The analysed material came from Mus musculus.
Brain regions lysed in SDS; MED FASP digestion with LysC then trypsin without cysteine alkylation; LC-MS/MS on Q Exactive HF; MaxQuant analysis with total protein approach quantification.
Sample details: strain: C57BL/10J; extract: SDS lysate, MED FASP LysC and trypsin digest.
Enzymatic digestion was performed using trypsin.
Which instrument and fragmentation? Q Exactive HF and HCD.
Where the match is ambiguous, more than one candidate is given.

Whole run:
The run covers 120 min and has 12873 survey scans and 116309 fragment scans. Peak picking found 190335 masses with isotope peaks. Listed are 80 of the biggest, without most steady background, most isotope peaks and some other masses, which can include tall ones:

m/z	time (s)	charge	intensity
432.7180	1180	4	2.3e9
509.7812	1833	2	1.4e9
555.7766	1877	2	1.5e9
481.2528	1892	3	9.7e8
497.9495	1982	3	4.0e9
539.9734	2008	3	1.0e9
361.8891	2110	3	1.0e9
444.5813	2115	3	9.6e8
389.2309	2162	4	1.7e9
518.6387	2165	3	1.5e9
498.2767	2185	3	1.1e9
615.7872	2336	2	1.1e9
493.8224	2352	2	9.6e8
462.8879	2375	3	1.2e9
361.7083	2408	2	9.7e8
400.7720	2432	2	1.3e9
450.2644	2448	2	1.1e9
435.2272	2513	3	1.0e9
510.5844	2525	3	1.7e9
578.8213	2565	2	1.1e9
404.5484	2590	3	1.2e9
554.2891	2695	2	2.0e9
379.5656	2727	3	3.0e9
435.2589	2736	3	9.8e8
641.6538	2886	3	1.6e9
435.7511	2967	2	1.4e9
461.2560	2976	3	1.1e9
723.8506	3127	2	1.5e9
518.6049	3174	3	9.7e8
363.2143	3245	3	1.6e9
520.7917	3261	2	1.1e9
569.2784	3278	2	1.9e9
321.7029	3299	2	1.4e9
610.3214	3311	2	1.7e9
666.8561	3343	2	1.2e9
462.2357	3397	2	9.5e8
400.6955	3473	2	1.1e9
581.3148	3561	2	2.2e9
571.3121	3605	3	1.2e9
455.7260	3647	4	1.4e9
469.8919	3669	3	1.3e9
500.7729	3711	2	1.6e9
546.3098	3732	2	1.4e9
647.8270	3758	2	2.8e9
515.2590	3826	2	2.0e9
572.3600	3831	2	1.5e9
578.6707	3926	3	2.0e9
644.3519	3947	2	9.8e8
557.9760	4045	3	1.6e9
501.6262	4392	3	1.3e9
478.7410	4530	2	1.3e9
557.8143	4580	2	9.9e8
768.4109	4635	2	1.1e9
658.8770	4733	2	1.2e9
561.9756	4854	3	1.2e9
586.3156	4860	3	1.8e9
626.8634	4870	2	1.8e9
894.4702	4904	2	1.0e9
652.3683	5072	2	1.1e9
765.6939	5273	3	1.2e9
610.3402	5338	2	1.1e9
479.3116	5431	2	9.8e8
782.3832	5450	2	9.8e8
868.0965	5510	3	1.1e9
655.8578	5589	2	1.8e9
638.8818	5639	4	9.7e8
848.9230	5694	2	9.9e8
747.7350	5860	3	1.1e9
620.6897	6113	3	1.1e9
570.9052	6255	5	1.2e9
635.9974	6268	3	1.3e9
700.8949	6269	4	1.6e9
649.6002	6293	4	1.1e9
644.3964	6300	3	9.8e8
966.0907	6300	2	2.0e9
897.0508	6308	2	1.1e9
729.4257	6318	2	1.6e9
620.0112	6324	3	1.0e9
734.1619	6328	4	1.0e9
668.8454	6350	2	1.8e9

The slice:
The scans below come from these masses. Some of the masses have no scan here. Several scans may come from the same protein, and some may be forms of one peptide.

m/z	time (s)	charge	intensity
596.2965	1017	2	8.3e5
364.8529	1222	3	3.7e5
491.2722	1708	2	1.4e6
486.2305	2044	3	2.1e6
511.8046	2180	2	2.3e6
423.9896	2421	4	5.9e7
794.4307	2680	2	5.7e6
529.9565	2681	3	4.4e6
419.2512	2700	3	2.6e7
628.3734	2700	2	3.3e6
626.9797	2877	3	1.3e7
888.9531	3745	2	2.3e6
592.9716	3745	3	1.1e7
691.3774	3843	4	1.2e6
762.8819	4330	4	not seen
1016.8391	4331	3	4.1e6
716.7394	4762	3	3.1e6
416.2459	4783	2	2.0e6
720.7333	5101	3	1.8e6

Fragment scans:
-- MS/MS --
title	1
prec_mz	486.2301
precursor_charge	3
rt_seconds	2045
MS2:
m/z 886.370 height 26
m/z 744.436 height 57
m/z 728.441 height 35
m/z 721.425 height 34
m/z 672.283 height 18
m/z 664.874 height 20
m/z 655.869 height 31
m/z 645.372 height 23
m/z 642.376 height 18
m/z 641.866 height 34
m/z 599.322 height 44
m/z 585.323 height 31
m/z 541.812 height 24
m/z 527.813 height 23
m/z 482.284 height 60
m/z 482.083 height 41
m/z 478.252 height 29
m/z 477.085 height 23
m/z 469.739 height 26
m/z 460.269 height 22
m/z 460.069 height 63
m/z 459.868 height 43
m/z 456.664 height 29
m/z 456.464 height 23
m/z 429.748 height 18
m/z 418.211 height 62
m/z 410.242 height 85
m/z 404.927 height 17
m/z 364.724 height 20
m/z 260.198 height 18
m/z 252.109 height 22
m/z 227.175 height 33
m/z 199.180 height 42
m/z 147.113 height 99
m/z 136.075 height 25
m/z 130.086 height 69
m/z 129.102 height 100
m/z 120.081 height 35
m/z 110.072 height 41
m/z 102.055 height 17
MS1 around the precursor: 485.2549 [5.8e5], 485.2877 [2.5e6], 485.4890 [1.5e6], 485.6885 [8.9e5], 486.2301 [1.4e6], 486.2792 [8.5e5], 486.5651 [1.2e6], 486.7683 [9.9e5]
Peak identities: 102.06 is imm(E); 110.07 is imm(H); 129.10 is y1-H2O; 130.09 is y1-NH3; 147.11 is y1; 418.21 is y4; 886.37 is y8
Call: INETISHEDPCAK, strong
From: Ran-binding protein 6 (Ranbp6, Q8BIV3)

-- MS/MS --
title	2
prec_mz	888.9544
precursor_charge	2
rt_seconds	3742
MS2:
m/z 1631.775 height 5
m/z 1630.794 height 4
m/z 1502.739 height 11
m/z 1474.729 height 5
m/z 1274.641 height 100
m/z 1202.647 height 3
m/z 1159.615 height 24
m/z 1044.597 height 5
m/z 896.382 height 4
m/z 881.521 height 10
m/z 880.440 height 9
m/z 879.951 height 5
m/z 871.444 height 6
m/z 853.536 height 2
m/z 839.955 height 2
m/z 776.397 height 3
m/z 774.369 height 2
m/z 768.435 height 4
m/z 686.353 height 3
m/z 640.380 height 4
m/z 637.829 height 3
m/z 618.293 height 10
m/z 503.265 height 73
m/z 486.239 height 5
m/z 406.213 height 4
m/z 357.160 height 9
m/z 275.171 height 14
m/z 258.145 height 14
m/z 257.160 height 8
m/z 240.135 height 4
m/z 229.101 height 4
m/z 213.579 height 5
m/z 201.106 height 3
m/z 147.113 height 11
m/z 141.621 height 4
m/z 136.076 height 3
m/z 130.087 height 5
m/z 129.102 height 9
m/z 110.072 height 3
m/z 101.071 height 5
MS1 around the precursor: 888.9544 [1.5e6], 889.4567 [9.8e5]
Peak identities: 101.07 is imm(Q); 129.10 is y1-H2O; 130.09 is y1-NH3; 136.08 is imm(Y); 147.11 is y1; 201.11 is int PM-CO; 229.10 is int PM; 257.16 is y2-H2O; 258.15 is y2-NH3; 275.17 is y2; 357.16 is int PMQ; 406.21 is y3; 486.24 is y4-NH3; 503.27 is y4; 618.29 is y5; 637.83 is b10 2+; 640.38 is b5; 686.35 is b11 2+; 768.44 is b6; 879.95 is p-H2O 2+; 880.44 is p-NH3 2+; 881.52 is b7; 896.38 is y7; 1044.60 is b8; 1159.62 is b9; 1274.64 is b10; 1502.74 is b12; 1630.79 is b13
Call: IRLQEQIYDDPMQK, very strong
From: Protein piccolo (Pclo, Q9QYX7)

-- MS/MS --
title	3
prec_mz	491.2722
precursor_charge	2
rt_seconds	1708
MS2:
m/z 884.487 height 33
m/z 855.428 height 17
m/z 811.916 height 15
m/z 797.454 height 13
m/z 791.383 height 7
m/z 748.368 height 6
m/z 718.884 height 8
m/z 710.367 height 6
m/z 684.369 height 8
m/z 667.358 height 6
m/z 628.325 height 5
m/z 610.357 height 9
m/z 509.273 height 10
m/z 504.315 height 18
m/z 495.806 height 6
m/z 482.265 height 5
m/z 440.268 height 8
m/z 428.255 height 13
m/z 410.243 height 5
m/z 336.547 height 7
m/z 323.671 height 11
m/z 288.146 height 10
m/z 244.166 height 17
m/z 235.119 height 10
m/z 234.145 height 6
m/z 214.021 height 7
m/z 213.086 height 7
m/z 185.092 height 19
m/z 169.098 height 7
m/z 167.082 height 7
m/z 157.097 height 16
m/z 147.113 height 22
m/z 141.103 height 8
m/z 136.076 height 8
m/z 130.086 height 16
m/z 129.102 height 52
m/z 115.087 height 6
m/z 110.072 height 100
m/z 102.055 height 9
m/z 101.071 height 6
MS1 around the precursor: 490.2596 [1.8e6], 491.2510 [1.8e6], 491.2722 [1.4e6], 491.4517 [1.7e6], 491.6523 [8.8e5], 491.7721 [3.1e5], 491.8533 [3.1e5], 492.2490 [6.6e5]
Peak identities: 101.07 is imm(Q); 129.10 is y1-H2O; 130.09 is y1-NH3; 147.11 is y1; 157.10 is a2; 167.08 is b2-H2O; 185.09 is b2; 244.17 is y2; 410.24 is y4-H2O; 428.26 is y4; 482.27 is p-H2O 2+; 684.37 is y6; 797.45 is y7; 884.49 is y8
Call: PSLQQPSPK, very strong
From: Protein piccolo (Pclo, Q9QYX7)

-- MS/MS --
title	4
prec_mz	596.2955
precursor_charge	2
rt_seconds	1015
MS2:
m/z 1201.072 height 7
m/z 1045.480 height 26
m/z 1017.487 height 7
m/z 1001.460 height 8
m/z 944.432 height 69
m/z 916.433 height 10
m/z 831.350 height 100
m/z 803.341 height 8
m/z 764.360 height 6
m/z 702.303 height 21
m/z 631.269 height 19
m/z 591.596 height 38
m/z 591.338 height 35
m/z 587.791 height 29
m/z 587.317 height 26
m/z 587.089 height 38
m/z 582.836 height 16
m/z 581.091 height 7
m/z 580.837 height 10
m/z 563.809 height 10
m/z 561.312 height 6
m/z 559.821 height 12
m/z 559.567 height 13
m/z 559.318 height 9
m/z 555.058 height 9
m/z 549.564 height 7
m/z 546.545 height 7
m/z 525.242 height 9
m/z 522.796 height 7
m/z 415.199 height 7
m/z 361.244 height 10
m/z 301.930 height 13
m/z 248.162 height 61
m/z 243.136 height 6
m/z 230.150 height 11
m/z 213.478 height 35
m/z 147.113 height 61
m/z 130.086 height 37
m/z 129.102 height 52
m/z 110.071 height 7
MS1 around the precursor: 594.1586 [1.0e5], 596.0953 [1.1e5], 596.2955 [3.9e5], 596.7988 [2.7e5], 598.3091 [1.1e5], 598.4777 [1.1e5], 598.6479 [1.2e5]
Peak identities: 129.10 is y1-H2O; 130.09 is y1-NH3; 147.11 is y1; 230.15 is y2-H2O; 243.14 is int EL; 248.16 is y2; 361.24 is y3; 415.20 is b3; 631.27 is b5; 702.30 is b6; 831.35 is b7; 916.43 is a8; 944.43 is b8; 1017.49 is a9; 1045.48 is b9
Call: REESEAELTK, strong
From: Protein piccolo (Pclo, Q9QYX7)

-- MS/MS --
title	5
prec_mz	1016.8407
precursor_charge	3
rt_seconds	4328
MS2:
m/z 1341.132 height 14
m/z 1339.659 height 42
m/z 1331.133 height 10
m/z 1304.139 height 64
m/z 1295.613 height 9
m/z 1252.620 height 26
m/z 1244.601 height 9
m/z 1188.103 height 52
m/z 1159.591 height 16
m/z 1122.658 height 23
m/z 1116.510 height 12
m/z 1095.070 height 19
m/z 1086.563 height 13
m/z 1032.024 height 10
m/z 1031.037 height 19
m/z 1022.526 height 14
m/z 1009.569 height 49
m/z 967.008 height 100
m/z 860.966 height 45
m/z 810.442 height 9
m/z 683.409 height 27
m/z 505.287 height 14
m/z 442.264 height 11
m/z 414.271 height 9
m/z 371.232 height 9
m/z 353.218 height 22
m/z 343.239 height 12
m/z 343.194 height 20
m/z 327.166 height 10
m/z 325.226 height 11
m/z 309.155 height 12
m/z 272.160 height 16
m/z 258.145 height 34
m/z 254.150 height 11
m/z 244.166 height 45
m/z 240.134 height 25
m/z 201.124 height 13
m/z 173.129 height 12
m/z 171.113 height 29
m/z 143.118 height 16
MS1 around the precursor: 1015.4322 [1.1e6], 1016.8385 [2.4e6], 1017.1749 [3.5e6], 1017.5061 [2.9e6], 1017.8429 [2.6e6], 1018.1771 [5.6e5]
Peak identities: 143.12 is a2; 171.11 is b2; 173.13 is int SL-CO; 201.12 is int SL; 240.13 is b3-H2O; 244.17 is y2; 254.15 is int ASL-H2O; 258.15 is b3; 272.16 is int ASL; 309.16 is int TPQ-H2O; 327.17 is int TPQ; 353.22 is b4-H2O; 371.23 is b4; 414.27 is a5; 442.26 is b5; 505.29 is y10 2+; 683.41 is y6; 810.44 is y15 2+; 860.97 is y16 2+; 967.01 is y18 2+; 1009.57 is y10; 1022.53 is y19-NH3 2+; 1031.04 is y19 2+; 1086.56 is y20-NH3 2+; 1095.07 is y20 2+; 1116.51 is b11; 1122.66 is y11; 1159.59 is y21 2+; 1188.10 is y22 2+; 1252.62 is y23 2+; 1295.61 is y24-NH3 2+; 1304.14 is y24 2+; 1331.13 is y25-NH3 2+; 1339.66 is y25 2+
Call: VASLACEGEQQPDTRPEDLPGATPQTLPK, very strong
From: Protein piccolo (Pclo, Q9QYX7)

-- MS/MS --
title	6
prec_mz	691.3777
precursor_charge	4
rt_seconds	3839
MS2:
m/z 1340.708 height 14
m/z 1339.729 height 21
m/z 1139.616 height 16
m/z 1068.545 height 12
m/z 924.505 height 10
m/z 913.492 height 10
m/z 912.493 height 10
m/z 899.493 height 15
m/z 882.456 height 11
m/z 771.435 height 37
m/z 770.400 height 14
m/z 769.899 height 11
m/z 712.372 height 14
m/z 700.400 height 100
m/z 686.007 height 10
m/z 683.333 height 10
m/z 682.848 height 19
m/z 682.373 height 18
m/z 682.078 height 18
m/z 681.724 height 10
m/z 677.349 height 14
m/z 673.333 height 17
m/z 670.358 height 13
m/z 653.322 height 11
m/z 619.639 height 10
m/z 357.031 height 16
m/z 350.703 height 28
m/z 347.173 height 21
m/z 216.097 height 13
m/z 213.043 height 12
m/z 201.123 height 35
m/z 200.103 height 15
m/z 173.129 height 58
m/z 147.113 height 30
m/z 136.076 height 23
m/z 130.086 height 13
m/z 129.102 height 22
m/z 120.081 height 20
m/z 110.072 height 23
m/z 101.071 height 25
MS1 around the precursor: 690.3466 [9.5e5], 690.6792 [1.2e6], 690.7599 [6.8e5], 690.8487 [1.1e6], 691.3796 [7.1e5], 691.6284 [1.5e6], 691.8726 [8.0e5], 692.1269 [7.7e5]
Peak identities: 101.07 is imm(Q); 129.10 is y1-H2O; 130.09 is y1-NH3; 147.11 is y1; 173.13 is a2; 200.10 is int QA; 201.12 is b2; 216.10 is int SQ; 350.70 is y7 2+; 700.40 is y7; 712.37 is y15 2+; 771.44 is y8; 882.46 is y9-NH3; 899.49 is y9; 912.49 is b9-H2O; 913.49 is b9-H2O M+1; 1339.73 is b13
Call: SISQTVTGRPLQAPPTSAAQAPAQGLSK, weak
From: Protein piccolo (Pclo, Q9QYX7), if the peptide is right

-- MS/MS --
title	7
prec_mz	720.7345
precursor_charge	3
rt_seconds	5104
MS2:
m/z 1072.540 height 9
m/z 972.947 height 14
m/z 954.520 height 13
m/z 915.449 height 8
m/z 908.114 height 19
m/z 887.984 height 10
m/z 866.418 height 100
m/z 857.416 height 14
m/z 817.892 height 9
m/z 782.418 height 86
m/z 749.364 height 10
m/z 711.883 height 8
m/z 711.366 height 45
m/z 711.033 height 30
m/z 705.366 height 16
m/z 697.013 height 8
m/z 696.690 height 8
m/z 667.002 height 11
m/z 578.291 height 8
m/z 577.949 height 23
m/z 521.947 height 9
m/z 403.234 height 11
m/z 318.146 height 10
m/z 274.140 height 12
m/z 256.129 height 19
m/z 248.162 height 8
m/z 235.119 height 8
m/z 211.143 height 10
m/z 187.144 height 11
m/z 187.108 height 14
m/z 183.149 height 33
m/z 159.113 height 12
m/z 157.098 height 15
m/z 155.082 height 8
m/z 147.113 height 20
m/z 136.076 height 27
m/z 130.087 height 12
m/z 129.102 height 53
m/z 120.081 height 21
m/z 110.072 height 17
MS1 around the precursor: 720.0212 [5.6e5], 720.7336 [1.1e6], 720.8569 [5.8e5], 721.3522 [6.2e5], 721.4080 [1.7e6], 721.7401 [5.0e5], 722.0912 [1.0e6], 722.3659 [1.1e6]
Peak identities: 110.07 is imm(H); 129.10 is y1-H2O; 130.09 is y1-NH3; 136.08 is imm(Y); 147.11 is y1; 159.11 is a2; 187.11 is b2; 256.13 is b3-H2O; 274.14 is b3; 782.42 is y13 2+
Call: SVSIPIPPEPLALDRHQYK, weak
From: Protein piccolo (Pclo, Q9QYX7), if the peptide is right

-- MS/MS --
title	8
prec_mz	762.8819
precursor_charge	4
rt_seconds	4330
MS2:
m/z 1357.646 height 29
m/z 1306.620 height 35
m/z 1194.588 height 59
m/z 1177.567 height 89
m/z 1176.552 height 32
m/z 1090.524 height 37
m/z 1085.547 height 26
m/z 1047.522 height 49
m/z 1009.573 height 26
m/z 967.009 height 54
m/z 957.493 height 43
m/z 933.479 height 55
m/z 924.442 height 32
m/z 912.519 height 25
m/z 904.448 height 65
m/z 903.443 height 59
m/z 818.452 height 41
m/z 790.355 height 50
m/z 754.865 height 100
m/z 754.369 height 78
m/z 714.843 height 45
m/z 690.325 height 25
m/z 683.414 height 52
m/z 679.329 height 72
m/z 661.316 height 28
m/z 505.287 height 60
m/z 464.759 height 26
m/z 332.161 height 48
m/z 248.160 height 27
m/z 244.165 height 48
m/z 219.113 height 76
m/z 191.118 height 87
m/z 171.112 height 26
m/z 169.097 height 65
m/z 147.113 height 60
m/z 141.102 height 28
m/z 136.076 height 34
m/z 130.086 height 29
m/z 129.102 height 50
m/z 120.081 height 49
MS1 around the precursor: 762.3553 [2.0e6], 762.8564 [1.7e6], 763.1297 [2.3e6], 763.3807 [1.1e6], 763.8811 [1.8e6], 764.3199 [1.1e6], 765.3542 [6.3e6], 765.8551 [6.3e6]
Same neutral mass as scan 5, in a different charge state and at about the same time. The peaks in common include that scan's b2, y2, y6, y10, y10 2+ and y18 2+.
Peak identities: 129.10 is y1-H2O; 130.09 is y1-NH3; 147.11 is y1; 171.11 is b2; 244.17 is y2; 505.29 is y10 2+; 683.41 is y6; 912.52 is y9; 967.01 is y18 2+; 1009.57 is y10
Call: VASLACEGEQQPDTRPEDLPGATPQTLPK, strong
From: Protein piccolo (Pclo, Q9QYX7)
Likely also present: AFESWLEQEQEK, 2+, precursor 762.35. Ions: 219.11 is b2; 661.32 is y5; 790.36 is y6; 903.44 is y7; 1176.55 is y9

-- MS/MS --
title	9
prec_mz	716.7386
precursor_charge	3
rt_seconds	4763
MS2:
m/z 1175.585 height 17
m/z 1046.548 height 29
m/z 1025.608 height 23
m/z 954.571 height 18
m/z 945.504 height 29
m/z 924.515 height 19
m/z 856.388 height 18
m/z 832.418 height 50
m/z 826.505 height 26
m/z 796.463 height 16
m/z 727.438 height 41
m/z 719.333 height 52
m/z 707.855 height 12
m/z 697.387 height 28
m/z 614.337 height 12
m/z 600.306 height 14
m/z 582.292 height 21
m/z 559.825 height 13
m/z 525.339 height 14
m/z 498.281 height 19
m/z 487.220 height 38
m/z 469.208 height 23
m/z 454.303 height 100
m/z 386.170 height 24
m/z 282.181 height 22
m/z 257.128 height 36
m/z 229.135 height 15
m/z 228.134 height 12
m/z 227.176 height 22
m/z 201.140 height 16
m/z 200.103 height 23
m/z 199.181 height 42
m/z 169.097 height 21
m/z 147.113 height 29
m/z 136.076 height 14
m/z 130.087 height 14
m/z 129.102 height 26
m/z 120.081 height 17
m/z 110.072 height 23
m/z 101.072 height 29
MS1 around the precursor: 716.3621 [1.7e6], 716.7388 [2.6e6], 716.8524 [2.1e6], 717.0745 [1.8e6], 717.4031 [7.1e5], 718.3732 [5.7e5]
Peak identities: 101.07 is imm(Q); 129.10 is y1-H2O; 130.09 is y1-NH3; 147.11 is y1; 169.10 is b2; 282.18 is b3; 454.30 is y4; 525.34 is y5; 697.39 is b7; 727.44 is y7; 796.46 is b8; 826.51 is y8; 924.52 is b9; 954.57 is y9; 1025.61 is y10
Call: PAILSSQVQAQAQVTTAPPLK, very strong
From: Protein piccolo (Pclo, Q9QYX7)

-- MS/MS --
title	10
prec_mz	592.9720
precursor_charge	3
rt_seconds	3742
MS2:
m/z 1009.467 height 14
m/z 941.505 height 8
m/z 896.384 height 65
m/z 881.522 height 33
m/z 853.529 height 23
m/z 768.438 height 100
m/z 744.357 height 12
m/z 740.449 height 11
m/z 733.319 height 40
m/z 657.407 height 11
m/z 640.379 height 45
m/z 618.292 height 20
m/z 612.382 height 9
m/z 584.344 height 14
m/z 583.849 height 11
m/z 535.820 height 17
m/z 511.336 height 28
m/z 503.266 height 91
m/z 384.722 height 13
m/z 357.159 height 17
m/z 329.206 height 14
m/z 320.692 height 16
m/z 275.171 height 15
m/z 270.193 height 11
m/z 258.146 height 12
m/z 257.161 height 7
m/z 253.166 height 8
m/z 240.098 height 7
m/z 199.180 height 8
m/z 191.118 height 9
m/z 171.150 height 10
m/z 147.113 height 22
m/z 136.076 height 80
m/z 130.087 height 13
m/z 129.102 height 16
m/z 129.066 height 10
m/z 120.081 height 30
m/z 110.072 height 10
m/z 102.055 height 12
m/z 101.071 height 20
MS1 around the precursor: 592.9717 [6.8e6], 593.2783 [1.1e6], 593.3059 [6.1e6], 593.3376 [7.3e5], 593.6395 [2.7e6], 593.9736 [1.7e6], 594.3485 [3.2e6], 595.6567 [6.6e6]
Same neutral mass as scan 2, at another charge and at about the same time. Recurring here: that scan's b5, b6, b7, y1, y2, y4, y5 and y7.
Peak identities: 101.07 is imm(Q); 102.06 is imm(E); 129.10 is y1-H2O; 130.09 is y1-NH3; 136.08 is imm(Y); 147.11 is y1; 253.17 is b2-NH3; 257.16 is y2-H2O; 258.15 is y2-NH3; 270.19 is b2; 275.17 is y2; 320.69 is b5 2+; 357.16 is int PMQ; 384.72 is b6 2+; 503.27 is y4; 511.34 is b4; 612.38 is a5; 618.29 is y5; 640.38 is b5; 733.32 is y6; 768.44 is b6; 853.53 is a7; 881.52 is b7; 896.38 is y7; 1009.47 is y8
Call: IRLQEQIYDDPMQK, very strong
From: Protein piccolo (Pclo, Q9QYX7)

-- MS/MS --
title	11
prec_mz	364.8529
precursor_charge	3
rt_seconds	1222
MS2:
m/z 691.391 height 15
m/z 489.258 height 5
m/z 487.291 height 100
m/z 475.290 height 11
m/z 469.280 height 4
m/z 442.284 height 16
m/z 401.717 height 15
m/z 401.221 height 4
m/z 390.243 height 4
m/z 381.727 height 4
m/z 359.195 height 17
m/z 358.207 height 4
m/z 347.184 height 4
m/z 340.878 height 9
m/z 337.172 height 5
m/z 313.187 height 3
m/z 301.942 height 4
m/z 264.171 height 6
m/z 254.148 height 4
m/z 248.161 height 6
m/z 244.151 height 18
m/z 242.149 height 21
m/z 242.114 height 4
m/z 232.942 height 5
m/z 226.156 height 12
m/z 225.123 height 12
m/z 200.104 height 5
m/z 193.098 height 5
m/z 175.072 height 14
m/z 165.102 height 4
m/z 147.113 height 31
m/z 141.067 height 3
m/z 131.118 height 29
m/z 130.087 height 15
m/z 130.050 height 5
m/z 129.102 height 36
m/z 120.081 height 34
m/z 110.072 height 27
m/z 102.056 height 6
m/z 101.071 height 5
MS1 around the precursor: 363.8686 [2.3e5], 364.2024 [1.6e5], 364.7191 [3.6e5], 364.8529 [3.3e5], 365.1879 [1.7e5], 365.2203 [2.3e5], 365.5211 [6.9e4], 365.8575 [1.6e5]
Peak identities: 101.07 is imm(Q); 120.08 is imm(F); 129.10 is y1-H2O; 130.09 is y1-NH3; 147.11 is y1; 175.07 is a2; 244.15 is y4 2+; 390.24 is y3; 401.22 is y7-H2O 2+; 401.72 is y7-NH3 2+; 469.28 is y4-H2O; 487.29 is y4; 489.26 is y9 2+; 691.39 is y6
Call: DSAQGFPSRK, strong
From: Protein piccolo (Pclo, Q9QYX7)

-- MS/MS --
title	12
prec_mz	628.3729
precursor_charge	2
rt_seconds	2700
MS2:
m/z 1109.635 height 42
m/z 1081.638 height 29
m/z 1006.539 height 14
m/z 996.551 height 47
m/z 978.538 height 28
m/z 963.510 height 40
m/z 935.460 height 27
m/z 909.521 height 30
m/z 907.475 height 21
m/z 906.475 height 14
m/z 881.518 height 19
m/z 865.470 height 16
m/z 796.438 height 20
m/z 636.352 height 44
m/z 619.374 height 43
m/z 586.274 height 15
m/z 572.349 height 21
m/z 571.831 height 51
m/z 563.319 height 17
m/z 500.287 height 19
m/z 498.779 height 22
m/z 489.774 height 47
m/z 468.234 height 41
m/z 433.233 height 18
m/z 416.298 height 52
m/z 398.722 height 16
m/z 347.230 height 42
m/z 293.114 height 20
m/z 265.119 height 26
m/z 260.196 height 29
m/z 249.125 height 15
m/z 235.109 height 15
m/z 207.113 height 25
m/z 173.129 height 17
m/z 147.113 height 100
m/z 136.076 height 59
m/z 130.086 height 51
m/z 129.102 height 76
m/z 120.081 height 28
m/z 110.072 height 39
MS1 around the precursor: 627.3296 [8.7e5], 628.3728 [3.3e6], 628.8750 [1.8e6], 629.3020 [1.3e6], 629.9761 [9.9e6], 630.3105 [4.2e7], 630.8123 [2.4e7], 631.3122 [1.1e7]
Peak identities: 129.10 is y1-H2O; 130.09 is y1-NH3; 147.11 is y1; 260.20 is y2; 347.23 is y3; 398.72 is b8 2+; 489.77 is b10-H2O 2+; 498.78 is b10 2+; 563.32 is y11-NH3 2+; 571.83 is y11 2+; 619.37 is p-H2O 2+; 796.44 is b8; 881.52 is a9; 909.52 is b9; 978.54 is b10-H2O; 996.55 is b10; 1081.64 is a11; 1109.64 is b11
Call: LPGRSPSTISLK, strong
From: Protein piccolo (Pclo, Q9QYX7)

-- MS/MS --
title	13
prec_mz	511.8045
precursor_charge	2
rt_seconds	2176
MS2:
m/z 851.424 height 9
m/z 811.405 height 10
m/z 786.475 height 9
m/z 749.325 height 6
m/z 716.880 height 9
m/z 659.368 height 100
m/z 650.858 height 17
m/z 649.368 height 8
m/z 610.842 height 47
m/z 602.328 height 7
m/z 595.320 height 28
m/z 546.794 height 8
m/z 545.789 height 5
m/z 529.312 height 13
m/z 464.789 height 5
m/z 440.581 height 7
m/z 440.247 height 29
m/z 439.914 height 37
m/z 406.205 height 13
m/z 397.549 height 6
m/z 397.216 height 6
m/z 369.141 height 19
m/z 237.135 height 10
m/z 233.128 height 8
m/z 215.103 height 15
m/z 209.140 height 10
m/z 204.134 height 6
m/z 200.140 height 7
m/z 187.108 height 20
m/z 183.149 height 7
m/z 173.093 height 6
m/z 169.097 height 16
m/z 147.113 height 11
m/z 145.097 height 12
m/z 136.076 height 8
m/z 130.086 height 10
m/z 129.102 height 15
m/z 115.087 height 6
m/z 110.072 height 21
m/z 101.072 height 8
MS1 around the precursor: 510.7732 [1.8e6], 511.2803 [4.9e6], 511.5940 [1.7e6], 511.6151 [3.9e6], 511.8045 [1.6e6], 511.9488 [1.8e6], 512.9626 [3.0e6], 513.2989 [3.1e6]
Peak identities: 101.07 is imm(Q); 110.07 is imm(H); 129.10 is y1-H2O; 130.09 is y1-NH3; 147.11 is y1; 209.14 is a2; 233.13 is b4 2+; 237.14 is b2; 649.37 is b6; 786.48 is y7
Call: HVVELAVQK, strong
From: Ran-binding protein 6 (Ranbp6, Q8BIV3)

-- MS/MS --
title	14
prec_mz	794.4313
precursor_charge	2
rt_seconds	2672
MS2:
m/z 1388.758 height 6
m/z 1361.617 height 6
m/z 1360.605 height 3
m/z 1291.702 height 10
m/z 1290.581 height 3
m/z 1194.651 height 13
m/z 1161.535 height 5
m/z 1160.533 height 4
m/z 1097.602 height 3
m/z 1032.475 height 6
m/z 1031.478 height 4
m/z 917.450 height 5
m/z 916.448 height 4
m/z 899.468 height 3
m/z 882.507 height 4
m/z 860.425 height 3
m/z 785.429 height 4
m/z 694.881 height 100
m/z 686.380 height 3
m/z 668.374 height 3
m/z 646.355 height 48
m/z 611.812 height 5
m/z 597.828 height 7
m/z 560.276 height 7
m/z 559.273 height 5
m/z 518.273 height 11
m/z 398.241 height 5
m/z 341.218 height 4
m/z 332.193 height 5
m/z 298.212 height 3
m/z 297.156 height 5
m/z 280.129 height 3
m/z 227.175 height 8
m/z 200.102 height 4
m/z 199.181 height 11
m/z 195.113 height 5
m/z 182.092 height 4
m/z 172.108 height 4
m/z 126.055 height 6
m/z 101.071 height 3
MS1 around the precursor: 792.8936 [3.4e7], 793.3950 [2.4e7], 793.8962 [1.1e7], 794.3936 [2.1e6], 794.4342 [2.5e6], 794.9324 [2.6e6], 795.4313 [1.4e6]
Peak identities: 101.07 is a1; 172.11 is a2; 182.09 is b2-H2O; 195.11 is int PP; 200.10 is b2; 280.13 is b3-NH3; 297.16 is b3; 341.22 is y3; 398.24 is y4; 597.83 is y12 2+; 646.36 is y13 2+; 668.37 is y7; 694.88 is y14 2+; 785.43 is p-H2O 2+; 882.51 is y9; 1097.60 is y11; 1194.65 is y12; 1291.70 is y13; 1388.76 is y14
Call: QAPPPSQTLAAQGPPK, very strong
From: Protein piccolo (Pclo, Q9QYX7)

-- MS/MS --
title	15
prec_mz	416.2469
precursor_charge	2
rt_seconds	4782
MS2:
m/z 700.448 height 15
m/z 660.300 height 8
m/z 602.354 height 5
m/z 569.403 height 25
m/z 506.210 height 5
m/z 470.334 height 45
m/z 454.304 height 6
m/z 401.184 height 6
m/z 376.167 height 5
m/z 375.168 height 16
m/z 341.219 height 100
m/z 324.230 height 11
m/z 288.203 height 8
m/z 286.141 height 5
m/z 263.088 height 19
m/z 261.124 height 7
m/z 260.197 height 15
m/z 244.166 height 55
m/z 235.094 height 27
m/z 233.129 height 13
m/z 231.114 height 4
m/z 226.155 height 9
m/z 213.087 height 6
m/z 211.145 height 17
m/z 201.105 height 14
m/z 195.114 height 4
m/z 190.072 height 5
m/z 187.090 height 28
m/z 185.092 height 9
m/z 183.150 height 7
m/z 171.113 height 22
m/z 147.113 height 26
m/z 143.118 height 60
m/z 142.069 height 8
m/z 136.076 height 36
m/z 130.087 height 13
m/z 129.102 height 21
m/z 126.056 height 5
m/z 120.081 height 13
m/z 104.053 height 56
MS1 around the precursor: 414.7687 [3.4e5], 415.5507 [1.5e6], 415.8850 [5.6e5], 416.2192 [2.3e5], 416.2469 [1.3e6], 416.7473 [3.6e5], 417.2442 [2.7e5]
Peak identities: 104.05 is imm(M); 129.10 is y1-H2O; 130.09 is y1-NH3; 147.11 is y1; 235.09 is a2; 260.20 is y2; 263.09 is b2; 324.23 is int PLL; 470.33 is y4; 569.40 is y5; 700.45 is y6
Call: MMVPLLK, very strong
From: Ran-binding protein 6 (Ranbp6, Q8BIV3)
Likely also present: GLDPYNMLPPK, 3+, precursor 415.55. Ions: 171.11 is b2; 244.17 is y2; 286.14 is b3; 341.22 is y3; 454.30 is y4; 660.30 is b6

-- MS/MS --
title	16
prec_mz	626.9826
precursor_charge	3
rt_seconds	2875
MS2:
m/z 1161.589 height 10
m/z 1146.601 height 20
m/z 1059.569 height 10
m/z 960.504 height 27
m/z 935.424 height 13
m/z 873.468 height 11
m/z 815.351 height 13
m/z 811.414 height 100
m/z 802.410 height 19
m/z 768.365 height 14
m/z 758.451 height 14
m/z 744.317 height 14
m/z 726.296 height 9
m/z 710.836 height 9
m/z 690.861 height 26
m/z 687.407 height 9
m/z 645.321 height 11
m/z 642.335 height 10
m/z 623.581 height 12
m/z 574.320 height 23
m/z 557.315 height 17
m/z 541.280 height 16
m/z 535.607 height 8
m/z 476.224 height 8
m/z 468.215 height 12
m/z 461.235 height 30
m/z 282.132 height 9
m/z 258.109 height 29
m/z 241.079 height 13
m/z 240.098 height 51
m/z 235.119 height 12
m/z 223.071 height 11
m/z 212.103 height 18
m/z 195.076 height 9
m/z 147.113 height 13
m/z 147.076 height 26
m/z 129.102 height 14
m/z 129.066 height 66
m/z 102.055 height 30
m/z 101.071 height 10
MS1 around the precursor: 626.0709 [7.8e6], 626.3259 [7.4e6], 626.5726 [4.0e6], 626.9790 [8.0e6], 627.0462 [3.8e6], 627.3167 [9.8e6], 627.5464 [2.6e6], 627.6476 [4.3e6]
Peak identities: 101.07 is imm(Q); 102.06 is a1; 129.10 is y1-H2O; 147.11 is y1; 235.12 is int PH; 240.10 is b2-H2O; 241.08 is b2-NH3; 258.11 is b2; 461.24 is y4; 476.22 is int PGSPH; 541.28 is y16 3+; 574.32 is y5; 642.34 is y12 2+; 687.41 is y6; 690.86 is y13 2+; 802.41 is y16-H2O 2+; 811.41 is y16 2+; 873.47 is y8; 960.50 is y9; 1059.57 is y10; 1146.60 is y11
Call: EQPGSPHSVSGEILGQEK, very strong
From: Protein piccolo (Pclo, Q9QYX7)

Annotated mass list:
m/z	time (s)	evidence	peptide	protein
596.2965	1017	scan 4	REESEAELTK	Pclo
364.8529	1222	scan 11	DSAQGFPSRK	Pclo
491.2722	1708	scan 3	PSLQQPSPK	Pclo
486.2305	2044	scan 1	INETISHEDPCAK	Ranbp6
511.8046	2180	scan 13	HVVELAVQK	Ranbp6
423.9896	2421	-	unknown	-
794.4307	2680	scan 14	QAPPPSQTLAAQGPPK	Pclo
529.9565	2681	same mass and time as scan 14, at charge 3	QAPPPSQTLAAQGPPK	Pclo
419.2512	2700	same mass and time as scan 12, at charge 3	LPGRSPSTISLK	Pclo
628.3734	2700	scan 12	LPGRSPSTISLK	Pclo
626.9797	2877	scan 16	EQPGSPHSVSGEILGQEK	Pclo
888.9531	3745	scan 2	IRLQEQIYDDPMQK	Pclo
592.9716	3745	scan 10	IRLQEQIYDDPMQK	Pclo
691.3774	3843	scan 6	SISQTVTGRPLQAPPTSAAQAPAQGLSK (uncertain)	Pclo, if the peptide is right
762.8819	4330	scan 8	VASLACEGEQQPDTRPEDLPGATPQTLPK	Pclo
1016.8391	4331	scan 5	VASLACEGEQQPDTRPEDLPGATPQTLPK	Pclo
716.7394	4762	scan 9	PAILSSQVQAQAQVTTAPPLK	Pclo
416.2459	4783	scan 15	MMVPLLK	Ranbp6
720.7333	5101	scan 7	SVSIPIPPEPLALDRHQYK (uncertain)	Pclo, if the peptide is right

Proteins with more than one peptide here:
- Scans 1, 13 and 15: 3 peptides of Ran-binding protein 6 (Ranbp6, Q8BIV3). These scans cover residues 548-556, 714-720 and 1055-1067 of its 1105 residues.
- Scans 2, 3, 4, 5, 8, 9, 10, 11, 12, 14 and 16: 9 peptides of Protein piccolo (Pclo, Q9QYX7). These scans cover residues 122-133, 206-214, 719-739, 904-919, 1217-1245, 1417-1426, 1928-1941, 2257-2266 and 2284-2301 of its 5068 residues. Scans 6 and 7 may belong here too.